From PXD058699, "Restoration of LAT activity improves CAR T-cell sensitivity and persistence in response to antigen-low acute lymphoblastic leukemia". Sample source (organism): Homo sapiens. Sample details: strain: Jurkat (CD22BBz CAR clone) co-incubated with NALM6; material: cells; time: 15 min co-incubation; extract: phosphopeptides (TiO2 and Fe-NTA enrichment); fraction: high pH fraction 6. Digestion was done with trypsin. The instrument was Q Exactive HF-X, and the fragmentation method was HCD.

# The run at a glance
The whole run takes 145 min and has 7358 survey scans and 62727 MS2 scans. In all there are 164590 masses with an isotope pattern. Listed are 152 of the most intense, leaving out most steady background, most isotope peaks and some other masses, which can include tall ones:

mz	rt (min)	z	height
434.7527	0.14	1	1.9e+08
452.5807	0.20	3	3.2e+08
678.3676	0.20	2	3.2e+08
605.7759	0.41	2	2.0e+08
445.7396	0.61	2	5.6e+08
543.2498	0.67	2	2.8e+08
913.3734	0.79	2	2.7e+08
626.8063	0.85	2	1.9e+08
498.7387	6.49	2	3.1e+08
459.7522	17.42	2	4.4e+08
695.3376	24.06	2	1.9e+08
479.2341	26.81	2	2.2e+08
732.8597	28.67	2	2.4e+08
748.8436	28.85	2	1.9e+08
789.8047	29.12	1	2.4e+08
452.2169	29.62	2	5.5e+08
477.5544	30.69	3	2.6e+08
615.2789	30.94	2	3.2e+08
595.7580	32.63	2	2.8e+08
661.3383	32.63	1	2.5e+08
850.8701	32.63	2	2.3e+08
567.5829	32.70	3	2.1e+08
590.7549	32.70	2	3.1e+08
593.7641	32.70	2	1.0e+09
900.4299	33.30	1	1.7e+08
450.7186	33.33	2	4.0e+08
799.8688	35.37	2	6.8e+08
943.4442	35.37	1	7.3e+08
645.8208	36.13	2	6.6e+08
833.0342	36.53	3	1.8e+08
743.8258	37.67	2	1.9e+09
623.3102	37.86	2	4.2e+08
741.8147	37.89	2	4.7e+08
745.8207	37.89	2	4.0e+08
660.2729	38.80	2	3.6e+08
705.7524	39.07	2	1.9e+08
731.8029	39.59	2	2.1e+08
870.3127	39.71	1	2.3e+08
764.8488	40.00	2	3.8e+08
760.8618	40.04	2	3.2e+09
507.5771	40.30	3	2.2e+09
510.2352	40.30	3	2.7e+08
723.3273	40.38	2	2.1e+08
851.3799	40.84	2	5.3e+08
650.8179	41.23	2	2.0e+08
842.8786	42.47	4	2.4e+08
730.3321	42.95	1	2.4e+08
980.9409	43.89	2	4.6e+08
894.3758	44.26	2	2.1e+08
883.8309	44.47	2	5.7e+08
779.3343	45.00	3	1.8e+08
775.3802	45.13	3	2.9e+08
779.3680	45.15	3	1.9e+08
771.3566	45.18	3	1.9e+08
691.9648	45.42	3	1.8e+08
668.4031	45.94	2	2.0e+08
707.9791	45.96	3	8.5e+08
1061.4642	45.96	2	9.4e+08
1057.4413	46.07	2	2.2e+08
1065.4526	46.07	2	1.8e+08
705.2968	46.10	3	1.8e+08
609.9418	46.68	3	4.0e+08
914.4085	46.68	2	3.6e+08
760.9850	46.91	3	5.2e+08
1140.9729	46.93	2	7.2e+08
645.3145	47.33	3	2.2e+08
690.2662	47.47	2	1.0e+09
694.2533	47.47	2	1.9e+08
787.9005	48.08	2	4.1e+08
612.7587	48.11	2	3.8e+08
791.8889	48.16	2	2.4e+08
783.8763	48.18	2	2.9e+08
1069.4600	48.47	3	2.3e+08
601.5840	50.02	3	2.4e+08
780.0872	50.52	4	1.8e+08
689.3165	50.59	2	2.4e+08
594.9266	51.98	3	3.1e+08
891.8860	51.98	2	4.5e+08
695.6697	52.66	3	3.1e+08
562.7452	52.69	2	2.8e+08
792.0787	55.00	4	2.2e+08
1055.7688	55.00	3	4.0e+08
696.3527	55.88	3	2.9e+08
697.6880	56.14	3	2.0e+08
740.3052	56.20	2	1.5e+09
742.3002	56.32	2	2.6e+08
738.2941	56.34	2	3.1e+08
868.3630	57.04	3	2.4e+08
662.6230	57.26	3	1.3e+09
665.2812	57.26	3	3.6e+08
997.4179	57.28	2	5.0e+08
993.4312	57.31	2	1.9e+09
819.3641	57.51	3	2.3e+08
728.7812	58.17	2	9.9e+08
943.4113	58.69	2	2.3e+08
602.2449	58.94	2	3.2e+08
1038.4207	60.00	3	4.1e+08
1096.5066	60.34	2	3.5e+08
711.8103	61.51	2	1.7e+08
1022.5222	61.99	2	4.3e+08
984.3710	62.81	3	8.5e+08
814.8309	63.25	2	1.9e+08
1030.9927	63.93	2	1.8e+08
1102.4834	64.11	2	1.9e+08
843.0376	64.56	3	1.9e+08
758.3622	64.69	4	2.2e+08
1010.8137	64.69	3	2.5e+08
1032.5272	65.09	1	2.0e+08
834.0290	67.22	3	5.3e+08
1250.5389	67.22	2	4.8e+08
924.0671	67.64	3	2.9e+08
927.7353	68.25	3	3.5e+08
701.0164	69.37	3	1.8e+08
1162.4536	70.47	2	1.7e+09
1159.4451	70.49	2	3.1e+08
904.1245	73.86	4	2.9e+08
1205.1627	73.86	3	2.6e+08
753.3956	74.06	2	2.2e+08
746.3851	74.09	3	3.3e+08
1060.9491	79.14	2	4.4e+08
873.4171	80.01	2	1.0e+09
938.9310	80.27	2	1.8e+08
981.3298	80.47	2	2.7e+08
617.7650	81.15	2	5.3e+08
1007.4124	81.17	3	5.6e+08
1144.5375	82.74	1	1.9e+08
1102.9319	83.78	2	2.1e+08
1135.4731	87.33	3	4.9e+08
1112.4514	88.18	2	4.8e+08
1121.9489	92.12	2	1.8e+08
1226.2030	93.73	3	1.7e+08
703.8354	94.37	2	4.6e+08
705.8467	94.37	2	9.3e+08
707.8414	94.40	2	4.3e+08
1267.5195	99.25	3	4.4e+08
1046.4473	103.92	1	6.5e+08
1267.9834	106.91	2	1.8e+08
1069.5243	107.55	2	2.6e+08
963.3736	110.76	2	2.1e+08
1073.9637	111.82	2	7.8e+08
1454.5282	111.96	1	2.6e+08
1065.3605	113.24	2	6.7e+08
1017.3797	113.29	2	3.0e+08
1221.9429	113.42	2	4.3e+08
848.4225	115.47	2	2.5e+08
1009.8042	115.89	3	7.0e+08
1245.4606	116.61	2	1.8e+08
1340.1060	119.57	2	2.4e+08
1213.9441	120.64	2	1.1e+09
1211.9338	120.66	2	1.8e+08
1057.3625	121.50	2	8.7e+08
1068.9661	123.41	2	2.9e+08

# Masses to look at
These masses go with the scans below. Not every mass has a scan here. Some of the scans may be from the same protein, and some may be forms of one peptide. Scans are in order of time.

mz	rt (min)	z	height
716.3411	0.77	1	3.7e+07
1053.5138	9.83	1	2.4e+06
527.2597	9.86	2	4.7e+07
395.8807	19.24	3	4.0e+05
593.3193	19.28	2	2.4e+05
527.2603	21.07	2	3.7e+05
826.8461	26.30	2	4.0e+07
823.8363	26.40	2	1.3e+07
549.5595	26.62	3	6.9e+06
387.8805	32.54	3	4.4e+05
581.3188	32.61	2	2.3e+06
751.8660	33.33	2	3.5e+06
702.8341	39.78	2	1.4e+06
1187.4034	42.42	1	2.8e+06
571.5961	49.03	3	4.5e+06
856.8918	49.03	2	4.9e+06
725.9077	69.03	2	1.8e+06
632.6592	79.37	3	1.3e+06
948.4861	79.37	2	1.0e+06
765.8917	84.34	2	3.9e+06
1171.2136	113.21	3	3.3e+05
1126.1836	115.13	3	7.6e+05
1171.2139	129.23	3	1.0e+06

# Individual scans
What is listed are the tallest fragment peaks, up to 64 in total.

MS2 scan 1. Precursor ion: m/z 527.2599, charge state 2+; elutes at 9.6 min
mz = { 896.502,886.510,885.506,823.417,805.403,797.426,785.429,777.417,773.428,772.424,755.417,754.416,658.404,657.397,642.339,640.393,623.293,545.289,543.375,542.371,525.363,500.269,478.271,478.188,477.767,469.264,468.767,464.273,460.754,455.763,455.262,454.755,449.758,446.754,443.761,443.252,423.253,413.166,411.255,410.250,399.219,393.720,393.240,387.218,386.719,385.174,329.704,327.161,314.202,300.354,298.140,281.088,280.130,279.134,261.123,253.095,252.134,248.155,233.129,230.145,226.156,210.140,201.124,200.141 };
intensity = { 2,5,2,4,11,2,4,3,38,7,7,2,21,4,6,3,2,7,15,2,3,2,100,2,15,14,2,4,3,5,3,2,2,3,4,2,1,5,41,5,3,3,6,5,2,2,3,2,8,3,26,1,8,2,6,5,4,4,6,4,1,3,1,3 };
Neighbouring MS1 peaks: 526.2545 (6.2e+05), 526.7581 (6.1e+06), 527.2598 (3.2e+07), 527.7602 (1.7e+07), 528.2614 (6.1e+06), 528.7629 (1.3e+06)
Identified fragments: 478.271: precursor-H3PO4²⁺ | 411.255: y3 | 773.428: y6 | 298.140: b3-H3PO4 | 658.404: y5 | 543.375: y4 | 805.403: b7-H3PO4 | 314.202: y2 | 755.417: y6-H2O | 545.289: b5-H3PO4 | 261.123: internal PY | 233.129: internal PY-CO | 642.339: b6-H3PO4 | 387.218: y6²⁺ | 253.095: a2 | 886.510: y7 | 413.166: b4-H3PO4 | 443.761: y7²⁺ | 248.155: internal DK[+4.0251] | 640.393: y5-H2O | 525.363: y4-H2O | 329.704: y5²⁺ | 281.088: b2
Assignment: S[+79.9663]LDDK[+4.0251]PYK[+4.0251] - confident

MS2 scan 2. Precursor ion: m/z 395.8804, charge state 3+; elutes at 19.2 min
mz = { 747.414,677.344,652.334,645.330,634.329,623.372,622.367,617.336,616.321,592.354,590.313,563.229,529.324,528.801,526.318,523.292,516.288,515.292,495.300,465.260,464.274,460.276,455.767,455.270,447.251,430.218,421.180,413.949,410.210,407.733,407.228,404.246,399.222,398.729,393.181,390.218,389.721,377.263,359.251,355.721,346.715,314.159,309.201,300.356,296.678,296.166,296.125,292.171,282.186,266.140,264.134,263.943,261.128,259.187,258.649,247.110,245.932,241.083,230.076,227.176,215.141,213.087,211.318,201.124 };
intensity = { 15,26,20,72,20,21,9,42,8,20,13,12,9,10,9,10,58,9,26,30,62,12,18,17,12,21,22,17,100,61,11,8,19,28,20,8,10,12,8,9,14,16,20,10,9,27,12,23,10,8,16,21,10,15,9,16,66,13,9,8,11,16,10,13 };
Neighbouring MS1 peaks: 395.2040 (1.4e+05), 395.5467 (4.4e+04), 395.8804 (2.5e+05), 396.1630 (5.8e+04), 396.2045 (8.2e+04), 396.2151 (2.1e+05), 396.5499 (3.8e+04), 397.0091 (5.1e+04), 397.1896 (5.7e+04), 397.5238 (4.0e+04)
Identified fragments: 410.210: y3 | 645.330: b5-H2O | 464.274: y7²⁺ | 407.733: y6²⁺ | 516.288: b4-H2O | 398.729: y6-H2O²⁺ | 296.166: y2 | 292.171: internal R[+6.0201]E | 634.329: y5-H2O | 652.334: y5 | 393.181: y3-NH3 | 399.222: y6-NH3²⁺ | 455.270: y7-H2O²⁺ | 241.083: b2-H2O | 523.292: y4 | 528.801: y8²⁺ | 258.649: b4-H2O²⁺ | 230.076: internal ND
Assignment: EELR[+6.0201]ELNDR[+6.0201] - confident

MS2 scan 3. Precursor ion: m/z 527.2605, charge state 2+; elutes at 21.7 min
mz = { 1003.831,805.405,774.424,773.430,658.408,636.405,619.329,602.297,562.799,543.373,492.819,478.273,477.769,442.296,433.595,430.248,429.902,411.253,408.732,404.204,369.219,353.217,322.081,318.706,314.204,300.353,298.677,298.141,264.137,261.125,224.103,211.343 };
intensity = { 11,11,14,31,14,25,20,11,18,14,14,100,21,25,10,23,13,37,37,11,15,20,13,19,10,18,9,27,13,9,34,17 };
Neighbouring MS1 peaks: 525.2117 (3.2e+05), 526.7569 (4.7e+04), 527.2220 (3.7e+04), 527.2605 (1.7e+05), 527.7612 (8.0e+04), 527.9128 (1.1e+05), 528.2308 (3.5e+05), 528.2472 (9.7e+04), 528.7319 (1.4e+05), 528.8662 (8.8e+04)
The same precursor as scan 1, but 12 min later. Shared peaks include scan 1's y2, y3, y4, y5 and y6.
Identified fragments: 478.273: precursor-H3PO4²⁺ | 411.253: y3 | 773.430: y6 | 298.141: b3-H3PO4 | 543.373: y4 | 658.408: y5 | 805.405: b7-H3PO4 | 314.204: y2
Assignment: S[+79.9663]LDDK[+4.0251]PYK[+4.0251] - confident

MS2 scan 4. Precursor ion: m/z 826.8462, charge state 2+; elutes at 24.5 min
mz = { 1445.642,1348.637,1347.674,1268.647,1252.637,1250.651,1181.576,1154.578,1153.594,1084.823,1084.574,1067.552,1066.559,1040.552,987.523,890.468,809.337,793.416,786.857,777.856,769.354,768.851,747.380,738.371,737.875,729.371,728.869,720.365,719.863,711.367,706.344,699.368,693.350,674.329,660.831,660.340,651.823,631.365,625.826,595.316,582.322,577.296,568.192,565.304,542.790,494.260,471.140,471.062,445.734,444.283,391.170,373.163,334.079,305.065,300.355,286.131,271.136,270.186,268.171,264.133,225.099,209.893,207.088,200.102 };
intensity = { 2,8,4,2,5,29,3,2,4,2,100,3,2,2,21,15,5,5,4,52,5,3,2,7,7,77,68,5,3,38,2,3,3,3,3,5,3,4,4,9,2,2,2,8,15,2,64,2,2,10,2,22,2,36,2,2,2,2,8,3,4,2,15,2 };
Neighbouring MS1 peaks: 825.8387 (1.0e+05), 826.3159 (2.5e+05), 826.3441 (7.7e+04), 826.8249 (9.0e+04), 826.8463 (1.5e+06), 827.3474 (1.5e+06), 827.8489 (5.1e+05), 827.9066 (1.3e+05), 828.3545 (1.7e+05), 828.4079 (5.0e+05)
Identified fragments: 1084.574: y10 | 471.140: b4-H3PO4 | 777.856: precursor-H3PO4²⁺ | 305.065: b2 | 1250.651: y12-H3PO4 | 987.523: y9 | 890.468: y8 | 542.790: y10²⁺ | 207.088: b2-H3PO4 | 595.316: y5 | 1348.637: y12 | 268.171: y2 | 793.416: y7 | 1153.594: y11-H3PO4 | 625.826: y12-H3PO4²⁺ | 1067.552: y10-NH3 | 445.734: y8²⁺ | 494.260: y9²⁺ | 1066.559: y10-H2O | 568.192: b5-H3PO4
Assignment: HS[+79.9663]PS[+79.9663]PPPPTPTESR[+6.0201] - confident

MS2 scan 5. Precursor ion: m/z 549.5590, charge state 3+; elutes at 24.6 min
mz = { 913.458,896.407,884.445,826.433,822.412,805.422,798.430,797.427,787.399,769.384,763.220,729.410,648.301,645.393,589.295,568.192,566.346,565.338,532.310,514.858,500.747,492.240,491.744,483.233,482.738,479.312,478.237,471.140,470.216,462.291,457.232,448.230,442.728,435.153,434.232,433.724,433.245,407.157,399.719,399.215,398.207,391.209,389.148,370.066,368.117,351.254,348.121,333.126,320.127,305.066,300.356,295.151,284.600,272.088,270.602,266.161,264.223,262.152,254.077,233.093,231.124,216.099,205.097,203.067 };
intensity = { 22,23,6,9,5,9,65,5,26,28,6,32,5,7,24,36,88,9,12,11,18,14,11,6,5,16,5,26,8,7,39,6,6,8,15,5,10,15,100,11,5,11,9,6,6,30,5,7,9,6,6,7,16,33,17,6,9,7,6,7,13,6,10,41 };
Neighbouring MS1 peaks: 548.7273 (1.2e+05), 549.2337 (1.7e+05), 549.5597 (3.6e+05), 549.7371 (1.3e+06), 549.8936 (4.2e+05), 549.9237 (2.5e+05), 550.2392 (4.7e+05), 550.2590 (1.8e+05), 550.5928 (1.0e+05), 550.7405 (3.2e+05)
Relative to scan 4, the neutral mass is about 6.02 Da lighter. Shared peaks include scan 4's b2. Moved by the same mass, divided by the ion's charge: that scan's y2 to 262.152, y5 to 589.295, y7 to 787.399, y8 to 884.445, y8²⁺ to 442.728.
Identified fragments: 568.192: b5-H3PO4 | 769.384: y7-H2O | 471.140: b4-H3PO4 | 787.399: y7 | 589.295: y5 | 284.600: b5-H3PO4²⁺ | 492.240: y4 | 262.152: y2 | 333.126: b6-H3PO4²⁺ | 295.151: y5²⁺ | 884.445: y8 | 305.066: b2 | 442.728: y8²⁺ | 763.220: b6 | 433.724: y8-H2O²⁺ | 482.738: y9-NH3²⁺
Assignment: HS[+79.9663]PS[+79.9663]PPPPTPTESR - confident

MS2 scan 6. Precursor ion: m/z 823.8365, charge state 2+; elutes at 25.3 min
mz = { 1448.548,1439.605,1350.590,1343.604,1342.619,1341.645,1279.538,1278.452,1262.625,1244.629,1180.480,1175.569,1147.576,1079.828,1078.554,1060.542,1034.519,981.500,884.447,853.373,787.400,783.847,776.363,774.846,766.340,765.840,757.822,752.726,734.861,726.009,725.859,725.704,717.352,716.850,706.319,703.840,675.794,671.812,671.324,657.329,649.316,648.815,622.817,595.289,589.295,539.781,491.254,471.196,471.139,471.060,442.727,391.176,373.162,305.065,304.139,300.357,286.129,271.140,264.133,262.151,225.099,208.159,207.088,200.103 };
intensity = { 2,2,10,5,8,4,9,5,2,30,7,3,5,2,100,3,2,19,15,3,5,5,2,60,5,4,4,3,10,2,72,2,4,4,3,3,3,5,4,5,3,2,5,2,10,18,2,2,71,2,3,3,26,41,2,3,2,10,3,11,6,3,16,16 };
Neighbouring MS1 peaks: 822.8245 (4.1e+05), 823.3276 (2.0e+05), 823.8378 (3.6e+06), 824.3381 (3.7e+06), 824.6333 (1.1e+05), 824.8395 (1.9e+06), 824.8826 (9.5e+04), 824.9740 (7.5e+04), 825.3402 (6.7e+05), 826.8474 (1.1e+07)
Same neutral mass as scan 5, in a different charge state. Recurring here: scan 5's b2, y2, y5, y7, y8 and y8²⁺.
Identified fragments: 1078.554: y10 | 471.139: b4-H3PO4 | 774.846: precursor-H3PO4²⁺ | 305.065: b2 | 1244.629: y12-H3PO4 | 981.500: y9 | 539.781: y10²⁺ | 207.088: b2-H3PO4 | 884.447: y8 | 262.151: y2 | 589.295: y5 | 622.817: y12-H3PO4²⁺ | 1147.576: y11-H3PO4 | 787.400: y7 | 671.812: y12²⁺ | 1060.542: y10-H2O | 442.727: y8²⁺ | 706.319: y13-H3PO4²⁺ | 491.254: y9²⁺ | 304.139: b3-H3PO4
Assignment: HS[+79.9663]PS[+79.9663]PPPPTPTESR - confident

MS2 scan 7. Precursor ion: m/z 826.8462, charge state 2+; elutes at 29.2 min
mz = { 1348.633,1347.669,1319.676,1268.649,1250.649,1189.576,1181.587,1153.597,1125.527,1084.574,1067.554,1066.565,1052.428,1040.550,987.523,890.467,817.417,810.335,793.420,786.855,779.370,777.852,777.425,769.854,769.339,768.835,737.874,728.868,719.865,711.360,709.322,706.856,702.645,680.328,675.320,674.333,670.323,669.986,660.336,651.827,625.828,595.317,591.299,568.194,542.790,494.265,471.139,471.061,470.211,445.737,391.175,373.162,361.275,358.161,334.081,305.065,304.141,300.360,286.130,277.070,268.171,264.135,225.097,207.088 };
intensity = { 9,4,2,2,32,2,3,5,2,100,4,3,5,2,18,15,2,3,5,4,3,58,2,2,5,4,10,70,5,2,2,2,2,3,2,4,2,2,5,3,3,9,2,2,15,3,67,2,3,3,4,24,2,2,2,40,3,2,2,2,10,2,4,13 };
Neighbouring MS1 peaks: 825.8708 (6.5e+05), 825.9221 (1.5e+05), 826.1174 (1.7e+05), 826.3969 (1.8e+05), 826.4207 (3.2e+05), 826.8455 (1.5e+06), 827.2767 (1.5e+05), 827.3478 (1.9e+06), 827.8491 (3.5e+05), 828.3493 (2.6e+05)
The same precursor as scan 4, but 5 min later. Recurring here: scan 4's y7, y8, y8²⁺, y9, y9²⁺, y10, y10²⁺ and y12.
Identified fragments: 1084.574: y10 | 471.139: b4-H3PO4 | 777.852: precursor-H3PO4²⁺ | 305.065: b2 | 1250.649: y12-H3PO4 | 987.523: y9 | 542.790: y10²⁺ | 890.467: y8 | 207.088: b2-H3PO4 | 268.171: y2 | 595.317: y5 | 1348.633: y12 | 793.420: y7 | 1153.597: y11-H3PO4 | 1067.554: y10-NH3 | 625.828: y12-H3PO4²⁺ | 1066.565: y10-H2O | 494.265: y9²⁺ | 304.141: b3-H3PO4 | 445.737: y8²⁺ | 568.194: b5-H3PO4 | 709.322: y13-H3PO4²⁺ | 277.070: a2
Assignment: HS[+79.9663]PS[+79.9663]PPPPTPTESR[+6.0201] - confident

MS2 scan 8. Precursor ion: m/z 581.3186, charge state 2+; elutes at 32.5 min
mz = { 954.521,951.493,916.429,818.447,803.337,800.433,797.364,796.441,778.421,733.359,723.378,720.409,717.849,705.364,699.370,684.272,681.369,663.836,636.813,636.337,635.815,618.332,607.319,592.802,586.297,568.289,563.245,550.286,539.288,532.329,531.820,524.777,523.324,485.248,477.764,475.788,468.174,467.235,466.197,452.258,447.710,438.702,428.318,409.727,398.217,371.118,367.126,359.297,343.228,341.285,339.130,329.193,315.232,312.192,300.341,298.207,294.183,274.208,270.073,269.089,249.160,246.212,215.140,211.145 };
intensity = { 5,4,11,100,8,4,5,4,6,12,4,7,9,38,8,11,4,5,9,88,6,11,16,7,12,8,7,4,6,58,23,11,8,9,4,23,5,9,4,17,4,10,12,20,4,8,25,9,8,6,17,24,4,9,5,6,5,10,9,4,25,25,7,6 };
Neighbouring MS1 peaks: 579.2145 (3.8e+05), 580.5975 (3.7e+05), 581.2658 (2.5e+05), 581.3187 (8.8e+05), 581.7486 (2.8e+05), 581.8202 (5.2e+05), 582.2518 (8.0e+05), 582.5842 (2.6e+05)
Identified fragments: 818.447: y8-H3PO4 | 636.337: y6 | 532.329: precursor-H3PO4²⁺ | 705.364: y7-H3PO4 | 246.212: b2 | 475.788: y9-H3PO4²⁺ | 409.727: y8-H3PO4²⁺ | 452.258: y4 | 428.318: b4-H3PO4 | 524.777: y9²⁺ | 916.429: y8 | 618.332: y6-H2O | 359.297: b3 | 803.337: y7 | 539.288: y5 | 341.285: b3-H2O
Assignment: LK[+4.0251]LS[+79.9663]PSPSSR[+6.0201] - confident

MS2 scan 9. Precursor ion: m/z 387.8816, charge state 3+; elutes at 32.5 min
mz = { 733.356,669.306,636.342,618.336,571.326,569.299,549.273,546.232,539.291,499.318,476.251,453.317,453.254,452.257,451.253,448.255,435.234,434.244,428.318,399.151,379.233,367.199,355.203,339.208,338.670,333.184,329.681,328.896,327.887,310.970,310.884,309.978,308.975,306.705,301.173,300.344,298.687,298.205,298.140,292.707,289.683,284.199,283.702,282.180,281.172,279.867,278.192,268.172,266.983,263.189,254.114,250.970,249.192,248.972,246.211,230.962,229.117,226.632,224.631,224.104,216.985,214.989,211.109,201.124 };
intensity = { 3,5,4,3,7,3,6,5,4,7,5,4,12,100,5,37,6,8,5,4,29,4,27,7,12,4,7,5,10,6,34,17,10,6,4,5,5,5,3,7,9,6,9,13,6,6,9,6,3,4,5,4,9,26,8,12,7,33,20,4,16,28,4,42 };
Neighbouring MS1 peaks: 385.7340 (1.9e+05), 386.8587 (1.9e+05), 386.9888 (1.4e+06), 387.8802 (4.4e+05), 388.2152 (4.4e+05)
The same neutral mass as scan 8, at another charge and at about the same time. Shared peaks include that scan's b2, y4, y5 and y6.
Identified fragments: 452.257: y4 | 226.632: y4²⁺ | 355.203: y3 | 434.244: y4-H2O | 246.211: b2 | 268.172: y2 | 306.705: b6-H3PO4²⁺ | 435.234: y4-NH3 | 428.318: b4-H3PO4 | 539.291: y5 | 636.342: y6 | 263.189: b5-H3PO4²⁺ | 618.336: y6-H2O
Assignment: LK[+4.0251]LS[+79.9663]PSPSSR[+6.0201] - confident

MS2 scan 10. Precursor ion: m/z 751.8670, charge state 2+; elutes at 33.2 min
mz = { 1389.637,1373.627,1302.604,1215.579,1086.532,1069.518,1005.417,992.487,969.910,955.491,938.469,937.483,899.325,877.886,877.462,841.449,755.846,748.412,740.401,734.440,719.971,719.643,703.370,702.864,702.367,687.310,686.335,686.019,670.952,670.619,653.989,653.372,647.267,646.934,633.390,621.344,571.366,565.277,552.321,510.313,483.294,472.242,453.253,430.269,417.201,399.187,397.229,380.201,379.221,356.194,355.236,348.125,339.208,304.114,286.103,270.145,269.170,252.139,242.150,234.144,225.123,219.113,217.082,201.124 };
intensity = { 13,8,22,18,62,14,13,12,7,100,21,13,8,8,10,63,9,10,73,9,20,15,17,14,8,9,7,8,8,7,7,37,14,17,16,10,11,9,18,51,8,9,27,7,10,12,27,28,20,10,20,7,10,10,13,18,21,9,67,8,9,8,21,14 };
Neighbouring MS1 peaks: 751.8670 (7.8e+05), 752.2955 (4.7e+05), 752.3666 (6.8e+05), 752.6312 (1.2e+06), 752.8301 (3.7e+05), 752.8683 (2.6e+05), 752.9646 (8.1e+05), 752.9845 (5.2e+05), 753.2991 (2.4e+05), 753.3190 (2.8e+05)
Identified fragments: 955.491: y9 | 740.401: y7 | 841.449: y8 | 1086.532: y10 | 653.372: y6 | 453.253: y4 | 1302.604: y12 | 217.082: internal SE | 938.469: y9-NH3 | 1215.579: y11 | 270.145: b3-H2O | 552.321: y5 | 201.124: b2 | 1389.637: y13 | 286.103: internal SSE-H2O | 937.483: y9-H2O | 399.187: b4-H2O | 304.114: internal SSE | 339.208: y3 | 417.201: b4 | 348.125: internal SEM
Assignment: LSSEMNTSTVNSAR[+6.0201] - confident

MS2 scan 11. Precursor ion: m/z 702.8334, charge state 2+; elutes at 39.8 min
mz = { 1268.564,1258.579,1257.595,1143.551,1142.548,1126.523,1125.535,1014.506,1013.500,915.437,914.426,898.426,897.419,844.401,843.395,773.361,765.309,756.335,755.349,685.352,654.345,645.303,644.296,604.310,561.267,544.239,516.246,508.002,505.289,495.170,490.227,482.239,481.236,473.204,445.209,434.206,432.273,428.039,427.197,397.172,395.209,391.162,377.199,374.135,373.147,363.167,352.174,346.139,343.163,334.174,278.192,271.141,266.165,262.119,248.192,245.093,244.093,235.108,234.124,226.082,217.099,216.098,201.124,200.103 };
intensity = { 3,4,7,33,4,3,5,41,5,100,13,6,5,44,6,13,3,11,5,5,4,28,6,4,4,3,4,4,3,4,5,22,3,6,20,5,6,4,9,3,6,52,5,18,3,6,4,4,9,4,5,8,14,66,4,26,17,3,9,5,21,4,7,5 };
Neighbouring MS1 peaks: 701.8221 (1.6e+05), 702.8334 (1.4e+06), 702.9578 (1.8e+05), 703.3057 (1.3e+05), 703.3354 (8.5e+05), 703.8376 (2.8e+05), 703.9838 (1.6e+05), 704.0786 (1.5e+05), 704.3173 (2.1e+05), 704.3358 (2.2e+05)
Identified fragments: 915.437: y8 | 262.119: b2 | 391.162: b3 | 844.401: y7 | 1014.506: y9 | 1143.551: y10 | 645.303: y5 | 245.093: b2-NH3 | 482.239: y4 | 374.135: b3-NH3 | 244.093: internal NE | 266.165: y2 | 773.361: y6 | 756.335: y6-NH3 | 343.163: internal NEV | 234.124: a2 | 271.141: internal AAQ | 1257.595: y11 | 363.167: a3 | 395.209: y3 | 473.204: b4-NH3 | 898.426: y8-H2O 13C | 755.349: y6-H2O | 1125.535: y10-H2O | 226.082: internal NE-H2O | 897.419: y8-H2O | 434.206: internal AAQY | 200.103: internal AQ | 377.199: y3-H2O | 490.227: b4 | 216.098: internal NE-CO | 495.170: internal YSED | 561.267: b5 | 1126.523: y10-NH3 | 544.239: b5-NH3 | 373.147: b3-H2O
Assignment: FNEVAAQYSEDK[+4.0251] - confident

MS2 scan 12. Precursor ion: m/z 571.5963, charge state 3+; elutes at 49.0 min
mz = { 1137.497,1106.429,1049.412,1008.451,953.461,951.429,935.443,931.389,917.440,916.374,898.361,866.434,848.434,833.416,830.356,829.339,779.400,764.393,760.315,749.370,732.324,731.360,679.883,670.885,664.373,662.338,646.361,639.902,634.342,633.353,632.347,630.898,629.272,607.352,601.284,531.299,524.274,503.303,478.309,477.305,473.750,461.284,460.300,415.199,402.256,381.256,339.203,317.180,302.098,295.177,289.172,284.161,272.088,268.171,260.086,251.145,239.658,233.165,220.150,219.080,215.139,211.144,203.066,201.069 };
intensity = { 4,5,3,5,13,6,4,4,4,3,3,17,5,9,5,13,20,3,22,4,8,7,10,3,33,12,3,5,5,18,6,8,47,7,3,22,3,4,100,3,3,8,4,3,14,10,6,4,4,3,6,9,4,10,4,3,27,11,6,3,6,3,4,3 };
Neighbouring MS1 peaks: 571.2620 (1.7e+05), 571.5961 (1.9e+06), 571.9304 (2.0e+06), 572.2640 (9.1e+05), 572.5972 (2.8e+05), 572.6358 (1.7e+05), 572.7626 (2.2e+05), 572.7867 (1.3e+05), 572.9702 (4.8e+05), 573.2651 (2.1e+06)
Identified fragments: 478.309: y4 | 629.272: b5 | 664.373: y6 | 239.658: y4²⁺ | 531.299: b5-H3PO4 | 760.315: b6 | 779.400: y7 | 866.434: y8 | 402.256: b4-H3PO4 | 829.339: b7-H2O | 953.461: y9 | 662.338: b6-H3PO4 | 268.171: y2 | 381.256: y3 | 461.284: y4-NH3 | 732.324: a6 | 607.352: y5 | 951.429: b9-H3PO4 | 289.172: b3-H3PO4 | 220.150: b2 | 1008.451: b10-H3PO4 | 1106.429: b10 | 1137.497: b11-H3PO4 | 203.066: internal SD | 749.370: b7-H3PO4 | 302.098: internal DGE | 260.086: internal SDG | 460.300: y4-H2O | 1049.412: b9 | 201.069: internal MS-H2O | 251.145: y2-NH3 | 601.284: a5 | 211.144: internal PL | 646.361: y6-H2O | 219.080: internal MS | 916.374: b8-H2O | 295.177: y5-H2O²⁺
Assignment: R[+6.0201]GS[+79.9663]LEMSSDGEPLSR[+6.0201] - confident

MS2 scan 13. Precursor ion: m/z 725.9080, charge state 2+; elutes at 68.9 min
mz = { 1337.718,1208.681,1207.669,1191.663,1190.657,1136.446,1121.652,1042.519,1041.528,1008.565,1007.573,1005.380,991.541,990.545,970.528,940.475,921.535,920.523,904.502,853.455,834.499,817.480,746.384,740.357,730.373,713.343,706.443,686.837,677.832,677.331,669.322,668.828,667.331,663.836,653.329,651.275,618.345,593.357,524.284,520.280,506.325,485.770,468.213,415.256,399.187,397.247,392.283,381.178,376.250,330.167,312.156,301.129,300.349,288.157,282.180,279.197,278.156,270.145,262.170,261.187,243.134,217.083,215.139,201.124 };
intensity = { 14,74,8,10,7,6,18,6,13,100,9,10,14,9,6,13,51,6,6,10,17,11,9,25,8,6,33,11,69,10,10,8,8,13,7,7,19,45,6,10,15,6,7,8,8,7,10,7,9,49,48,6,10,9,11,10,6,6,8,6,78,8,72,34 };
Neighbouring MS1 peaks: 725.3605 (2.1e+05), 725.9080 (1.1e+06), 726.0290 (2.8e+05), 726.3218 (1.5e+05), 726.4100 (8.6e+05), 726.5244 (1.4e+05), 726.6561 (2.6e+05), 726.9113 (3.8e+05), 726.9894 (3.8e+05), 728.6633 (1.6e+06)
Identified fragments: 1008.565: y9 | 243.134: b2 | 1208.681: y11 | 215.139: a2 | 921.535: y8 | 330.167: b3 | 312.156: b3-H2O | 593.357: y5 | 201.124: internal SL | 706.443: y6 | 1121.652: y10 | 834.499: y7 | 506.325: y4 | 991.541: y9-NH3 | 1337.718: y12 | 1041.528: b10-H2O | 817.480: y7-NH3 | 279.197: y2 | 392.283: y3 | 1191.663: y11-NH3 | 990.545: y9-H2O | 288.157: internal SLS | 217.083: internal ES | 262.170: y2-NH3 | 261.187: y2-H2O | 270.145: internal SLS-H2O | 904.502: y8-NH3
Assignment: IESLSSQLSNLQK[+4.0251] - confident

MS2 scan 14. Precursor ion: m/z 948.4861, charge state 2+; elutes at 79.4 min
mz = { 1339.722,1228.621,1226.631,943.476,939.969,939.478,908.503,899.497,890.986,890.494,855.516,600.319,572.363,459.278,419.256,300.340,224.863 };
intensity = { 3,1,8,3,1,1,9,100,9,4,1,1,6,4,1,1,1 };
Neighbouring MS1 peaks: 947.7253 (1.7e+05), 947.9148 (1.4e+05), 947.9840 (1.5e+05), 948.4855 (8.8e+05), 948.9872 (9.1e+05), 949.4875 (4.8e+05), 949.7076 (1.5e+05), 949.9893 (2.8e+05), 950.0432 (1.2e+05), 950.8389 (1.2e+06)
Identified fragments: 899.497: precursor-H3PO4²⁺ | 1226.631: y11 | 572.363: b5-H3PO4 | 459.278: b4-H3PO4 | 1339.722: y12 | 943.476: y8 | 855.516: b8-H3PO4 | 939.969: precursor-NH3²⁺ | 939.478: precursor-H2O²⁺
Assignment: R[+6.0201]VQS[+79.9663]LPSVPLSC[+57.0215]AAYR[+6.0201] - tentative

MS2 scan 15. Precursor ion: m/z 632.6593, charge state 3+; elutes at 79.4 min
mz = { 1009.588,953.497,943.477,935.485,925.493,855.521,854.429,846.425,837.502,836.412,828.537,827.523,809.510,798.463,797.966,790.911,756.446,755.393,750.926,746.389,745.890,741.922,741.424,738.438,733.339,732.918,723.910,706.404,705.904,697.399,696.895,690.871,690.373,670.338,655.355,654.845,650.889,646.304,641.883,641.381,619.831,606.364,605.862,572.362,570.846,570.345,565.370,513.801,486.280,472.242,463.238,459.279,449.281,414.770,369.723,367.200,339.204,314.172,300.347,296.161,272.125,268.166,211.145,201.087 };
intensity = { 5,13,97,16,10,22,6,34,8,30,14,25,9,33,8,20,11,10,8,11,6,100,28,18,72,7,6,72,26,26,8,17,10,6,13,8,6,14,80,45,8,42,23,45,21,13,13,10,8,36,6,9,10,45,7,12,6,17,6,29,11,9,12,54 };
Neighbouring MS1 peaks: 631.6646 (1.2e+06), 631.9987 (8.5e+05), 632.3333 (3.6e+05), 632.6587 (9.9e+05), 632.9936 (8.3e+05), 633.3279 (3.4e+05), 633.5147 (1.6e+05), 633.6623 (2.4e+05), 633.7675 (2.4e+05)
Identified fragments: 943.477: y8 | 733.339: y6 | 572.362: b5-H3PO4 | 472.242: y8²⁺ | 846.425: y7 | 836.412: b7-H2O | 855.521: b8-H3PO4 | 935.485: b8-H2O | 646.304: y5 | 953.497: b8 | 756.446: b7-H3PO4 | 925.493: a8 | 459.279: b4-H3PO4 | 486.280: y4 | 670.338: b5 | 463.238: y8-H2O²⁺ | 854.429: b7
Assignment: R[+6.0201]VQS[+79.9663]LPSVPLSC[+57.0215]AAYR[+6.0201] - confident

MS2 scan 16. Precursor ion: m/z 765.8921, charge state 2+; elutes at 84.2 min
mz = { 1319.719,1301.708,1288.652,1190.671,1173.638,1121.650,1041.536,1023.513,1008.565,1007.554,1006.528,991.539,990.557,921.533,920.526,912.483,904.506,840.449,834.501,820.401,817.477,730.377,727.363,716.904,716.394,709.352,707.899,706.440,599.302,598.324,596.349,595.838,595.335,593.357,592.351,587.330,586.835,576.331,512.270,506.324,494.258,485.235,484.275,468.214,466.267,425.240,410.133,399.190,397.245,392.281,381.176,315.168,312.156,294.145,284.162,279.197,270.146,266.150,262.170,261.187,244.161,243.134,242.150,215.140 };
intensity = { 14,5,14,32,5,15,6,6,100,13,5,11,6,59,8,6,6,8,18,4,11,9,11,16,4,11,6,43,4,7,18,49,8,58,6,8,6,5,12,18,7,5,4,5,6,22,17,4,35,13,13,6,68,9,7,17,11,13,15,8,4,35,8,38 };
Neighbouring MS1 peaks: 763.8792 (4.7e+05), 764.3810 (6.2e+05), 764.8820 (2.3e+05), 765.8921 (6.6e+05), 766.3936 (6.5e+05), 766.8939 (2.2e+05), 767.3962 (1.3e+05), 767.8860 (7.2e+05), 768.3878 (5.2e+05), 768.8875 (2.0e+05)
Against scan 13, the neutral mass is about 79.97 Da heavier. Recurring here: scan 13's y3, y4, y5, y6, y7, y8, y9 and y10. Shifted by that mass: scan 13's b3 to 410.133, y11 to 1288.652.
Identified fragments: 1008.565: y9 | 312.156: b3-H3PO4 | 921.533: y8 | 593.357: y5 | 595.838: y11-H3PO4²⁺ | 706.440: y6 | 215.140: a2 | 243.134: b2 | 1190.671: y11-H3PO4 | 425.240: b4-H3PO4 | 506.324: y4 | 834.501: y7 | 410.133: b3 | 279.197: y2 | 716.904: precursor-H3PO4²⁺ | 262.170: y2-NH3 | 1121.650: y10 | 1319.719: y12-H3PO4 | 1288.652: y11 | 392.281: y3 | 512.270: b5-H3PO4 | 709.352: y12²⁺ | 817.477: y7-NH3 | 991.539: y9-NH3 | 727.363: b7-H3PO4 | 840.449: b8-H3PO4 | 242.150: internal QL | 261.187: y2-H2O | 990.557: y9-H2O | 315.168: internal LSN | 904.506: y8-NH3 | 576.331: y5-NH3 | 599.302: b6-H3PO4
Assignment: IES[+79.9663]LSSQLSNLQK[+4.0251] - confident

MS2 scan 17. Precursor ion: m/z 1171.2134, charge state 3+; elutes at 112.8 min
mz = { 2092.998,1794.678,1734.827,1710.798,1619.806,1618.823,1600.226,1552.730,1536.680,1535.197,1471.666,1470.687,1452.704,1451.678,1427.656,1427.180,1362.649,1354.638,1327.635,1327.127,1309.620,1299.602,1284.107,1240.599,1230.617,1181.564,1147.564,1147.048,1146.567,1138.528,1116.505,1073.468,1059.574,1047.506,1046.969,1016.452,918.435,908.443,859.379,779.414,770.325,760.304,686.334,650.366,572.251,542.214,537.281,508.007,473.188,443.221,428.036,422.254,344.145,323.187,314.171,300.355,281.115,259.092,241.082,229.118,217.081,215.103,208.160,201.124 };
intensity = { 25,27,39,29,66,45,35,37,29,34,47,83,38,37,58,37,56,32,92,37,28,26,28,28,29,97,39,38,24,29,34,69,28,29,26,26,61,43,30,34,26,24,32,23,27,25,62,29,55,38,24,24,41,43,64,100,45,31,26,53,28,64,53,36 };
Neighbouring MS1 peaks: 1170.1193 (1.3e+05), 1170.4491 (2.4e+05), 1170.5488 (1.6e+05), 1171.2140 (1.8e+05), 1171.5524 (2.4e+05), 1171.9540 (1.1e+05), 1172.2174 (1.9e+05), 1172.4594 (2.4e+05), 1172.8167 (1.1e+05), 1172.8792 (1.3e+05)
Identified fragments: 1181.564: y10 | 1327.635: y26²⁺ 13C | 1470.687: y29²⁺ | 314.171: b3 | 215.103: b2 | 537.281: y5 | 1362.649: y27²⁺ | 473.188: internal DVEE | 208.160: y2 | 229.118: internal VE | 323.187: y3 | 908.443: y8 | 344.145: internal DVE | 443.221: b4 | 1147.048: y22²⁺ | 1327.127: y26²⁺ | 1427.180: y28²⁺ | 1451.678: y13 | 1552.730: y14 | 201.124: internal SI | 1116.505: b23²⁺ | 779.414: y7 | 1535.197: y30²⁺ | 259.092: internal EE | 859.379: b8 | 1138.528: y22-NH3²⁺ | 1536.680: b30-H2O²⁺ | 1710.798: y16 | 217.081: internal ES | 572.251: b5 | 241.082: internal EE-H2O | 770.325: b7-H2O | 2092.998: y20 | 422.254: y4 | 650.366: y6
Assignment: VDVEESEASSSVSISHSASATGNVC[+57.0215]IEEIDVDGK[+4.0251] - confident

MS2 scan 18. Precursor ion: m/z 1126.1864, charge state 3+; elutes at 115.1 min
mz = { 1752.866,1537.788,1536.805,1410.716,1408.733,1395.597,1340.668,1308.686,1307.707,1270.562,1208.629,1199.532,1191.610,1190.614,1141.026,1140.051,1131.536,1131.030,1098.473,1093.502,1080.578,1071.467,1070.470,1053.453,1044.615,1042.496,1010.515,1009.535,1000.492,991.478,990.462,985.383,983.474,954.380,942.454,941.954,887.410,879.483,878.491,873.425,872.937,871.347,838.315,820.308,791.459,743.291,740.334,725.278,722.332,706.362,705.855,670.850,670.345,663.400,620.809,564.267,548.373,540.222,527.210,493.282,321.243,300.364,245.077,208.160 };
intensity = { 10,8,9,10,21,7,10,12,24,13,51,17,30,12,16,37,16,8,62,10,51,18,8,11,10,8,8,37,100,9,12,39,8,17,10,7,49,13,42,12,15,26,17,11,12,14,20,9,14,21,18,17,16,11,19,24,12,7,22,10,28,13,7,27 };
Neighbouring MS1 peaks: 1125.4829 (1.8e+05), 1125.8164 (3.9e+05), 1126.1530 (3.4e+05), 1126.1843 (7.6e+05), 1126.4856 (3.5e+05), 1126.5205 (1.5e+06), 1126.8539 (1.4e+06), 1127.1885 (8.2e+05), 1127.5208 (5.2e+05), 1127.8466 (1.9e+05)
Identified fragments: 1000.492: b9-H3PO4 | 1098.473: b9 | 1208.629: y11 | 1080.578: y10 | 887.410: b8-H3PO4 | 878.491: y8 | 985.383: b8 | 1009.535: y9 | 1140.051: y22²⁺ | 1191.610: y11-NH3 | 321.243: y3 | 208.160: y2 | 1307.707: y12 | 527.210: internal PDGGAE | 1408.733: y13 | 740.334: b7-H3PO4 | 838.315: b7 | 1131.536: y22-NH3²⁺ | 548.373: y5 | 791.459: y7 | 1190.614: y11-H2O | 663.400: y6 | 820.308: b7-H2O | 1752.866: y16 | 1536.805: y14 | 1070.470: a9 | 1131.030: y22-H2O²⁺ | 540.222: b5-H3PO4
Assignment: AFS[+79.9663]HDSIFIPDGGAESEQTVQAMSQDNILGK[+4.0251] - fairly confident

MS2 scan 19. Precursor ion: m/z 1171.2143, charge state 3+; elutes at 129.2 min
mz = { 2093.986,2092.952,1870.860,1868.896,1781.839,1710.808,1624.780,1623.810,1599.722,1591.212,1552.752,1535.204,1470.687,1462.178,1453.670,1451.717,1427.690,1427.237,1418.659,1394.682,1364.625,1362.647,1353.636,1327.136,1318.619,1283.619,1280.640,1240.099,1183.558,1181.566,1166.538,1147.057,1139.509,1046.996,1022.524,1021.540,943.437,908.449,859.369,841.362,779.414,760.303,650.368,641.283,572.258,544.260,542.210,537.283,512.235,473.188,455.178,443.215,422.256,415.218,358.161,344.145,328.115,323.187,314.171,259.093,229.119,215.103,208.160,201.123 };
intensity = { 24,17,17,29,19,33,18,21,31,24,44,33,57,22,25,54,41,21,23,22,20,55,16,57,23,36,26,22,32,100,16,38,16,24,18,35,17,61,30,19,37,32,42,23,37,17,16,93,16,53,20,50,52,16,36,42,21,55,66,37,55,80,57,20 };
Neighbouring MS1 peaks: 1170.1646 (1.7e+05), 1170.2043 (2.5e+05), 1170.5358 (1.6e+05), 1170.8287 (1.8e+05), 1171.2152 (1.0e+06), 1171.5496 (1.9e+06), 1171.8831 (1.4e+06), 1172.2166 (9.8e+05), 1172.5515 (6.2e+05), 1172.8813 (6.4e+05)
Same precursor as scan 17, but 16 min later. Shared peaks include that scan's y10, y14, y16, y22²⁺, y26²⁺, y27²⁺, y29²⁺ and y30²⁺.
Identified fragments: 1181.566: y10 | 537.283: y5 | 215.103: b2 | 314.171: b3 | 908.449: y8 | 1470.687: y29²⁺ | 208.160: y2 | 1327.136: y26²⁺ | 323.187: y3 | 229.119: internal VE | 1362.647: y27²⁺ | 1451.717: y13 | 473.188: internal DVEE | 422.256: y4 | 443.215: b4 | 1552.752: y14 | 344.145: internal DVE | 650.368: y6 | 1147.057: y22²⁺ | 779.414: y7 | 572.258: b5 | 259.093: internal EE | 358.161: internal VEE | 1283.619: y25²⁺ | 1021.540: y9 | 1535.204: y30²⁺ | 1710.808: y16 | 1599.722: y31²⁺ | 859.369: b8 | 1868.896: y18 | 1280.640: y11 | 1046.996: y20²⁺ | 1591.212: y31-NH3²⁺ | 1418.659: y28-NH3²⁺ | 1318.619: y26-NH3²⁺ | 641.283: b6-H2O | 1462.178: y29-NH3²⁺ | 1394.682: y12 | 1240.099: y24²⁺ | 1623.810: y15 | 201.123: internal SI | 1781.839: y17 | 841.362: b8-H2O | 544.260: a5 | 1870.860: b19-H2O | 415.218: a4 | 1353.636: y27-H2O²⁺
Assignment: VDVEESEASSSVSISHSASATGNVC[+57.0215]IEEIDVDGK[+4.0251] - confident

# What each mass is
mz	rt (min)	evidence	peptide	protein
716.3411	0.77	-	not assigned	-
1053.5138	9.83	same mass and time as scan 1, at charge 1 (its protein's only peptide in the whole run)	S[+79.9663]LDDK[+4.0251]PYK[+4.0251]	ZNF22 (rests on one peptide)
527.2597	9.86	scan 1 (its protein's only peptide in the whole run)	S[+79.9663]LDDK[+4.0251]PYK[+4.0251]	ZNF22 (rests on one peptide)
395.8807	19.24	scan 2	EELR[+6.0201]ELNDR[+6.0201]	LMNB1 (or a close relative)
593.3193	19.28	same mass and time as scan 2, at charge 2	EELR[+6.0201]ELNDR[+6.0201]	LMNB1 (or a close relative)
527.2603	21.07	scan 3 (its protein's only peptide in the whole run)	S[+79.9663]LDDK[+4.0251]PYK[+4.0251]	ZNF22 (rests on one peptide)
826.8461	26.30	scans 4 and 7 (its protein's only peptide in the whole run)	HS[+79.9663]PS[+79.9663]PPPPTPTESR[+6.0201]	SMARCC1 (rests on one peptide)
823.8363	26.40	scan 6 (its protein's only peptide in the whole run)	HS[+79.9663]PS[+79.9663]PPPPTPTESR	SMARCC1 (rests on one peptide)
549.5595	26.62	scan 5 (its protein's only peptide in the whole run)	HS[+79.9663]PS[+79.9663]PPPPTPTESR	SMARCC1 (rests on one peptide)
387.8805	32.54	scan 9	LK[+4.0251]LS[+79.9663]PSPSSR[+6.0201]	LMNB1 (or a close relative)
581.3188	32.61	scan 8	LK[+4.0251]LS[+79.9663]PSPSSR[+6.0201]	LMNB1 (or a close relative)
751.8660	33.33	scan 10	LSSEMNTSTVNSAR[+6.0201]	LMNB1
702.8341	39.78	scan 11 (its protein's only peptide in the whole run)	FNEVAAQYSEDK[+4.0251]	PIN4 (rests on one peptide)
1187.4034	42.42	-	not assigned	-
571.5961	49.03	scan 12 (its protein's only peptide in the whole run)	R[+6.0201]GS[+79.9663]LEMSSDGEPLSR[+6.0201]	AEBP2 (rests on one peptide)
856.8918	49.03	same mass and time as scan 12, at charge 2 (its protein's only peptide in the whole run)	R[+6.0201]GS[+79.9663]LEMSSDGEPLSR[+6.0201]	AEBP2 (rests on one peptide)
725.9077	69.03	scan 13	IESLSSQLSNLQK[+4.0251]	LMNB1
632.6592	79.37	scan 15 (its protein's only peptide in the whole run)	R[+6.0201]VQS[+79.9663]LPSVPLSC[+57.0215]AAYR[+6.0201]	PNPLA2 (rests on one peptide)
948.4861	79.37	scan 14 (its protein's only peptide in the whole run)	R[+6.0201]VQS[+79.9663]LPSVPLSC[+57.0215]AAYR[+6.0201] (uncertain)	PNPLA2, if the peptide is right (rests on one peptide)
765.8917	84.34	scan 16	IES[+79.9663]LSSQLSNLQK[+4.0251]	LMNB1
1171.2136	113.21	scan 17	VDVEESEASSSVSISHSASATGNVC[+57.0215]IEEIDVDGK[+4.0251]	LMNB1
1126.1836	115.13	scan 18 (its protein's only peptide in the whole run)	AFS[+79.9663]HDSIFIPDGGAESEQTVQAMSQDNILGK[+4.0251]	CRACD (rests on one peptide)
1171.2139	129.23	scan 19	VDVEESEASSSVSISHSASATGNVC[+57.0215]IEEIDVDGK[+4.0251]	LMNB1

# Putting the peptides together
- Scans 2, 8, 9, 10, 13, 16, 17 and 19: 5 peptides of Lamin-B1 (LMNB1, P20700). These scans cover residues 34-42, 277-290, 300-312, 388-397 and 419-452 of its 586 residues. 2 of the peptides could also come from a close relative.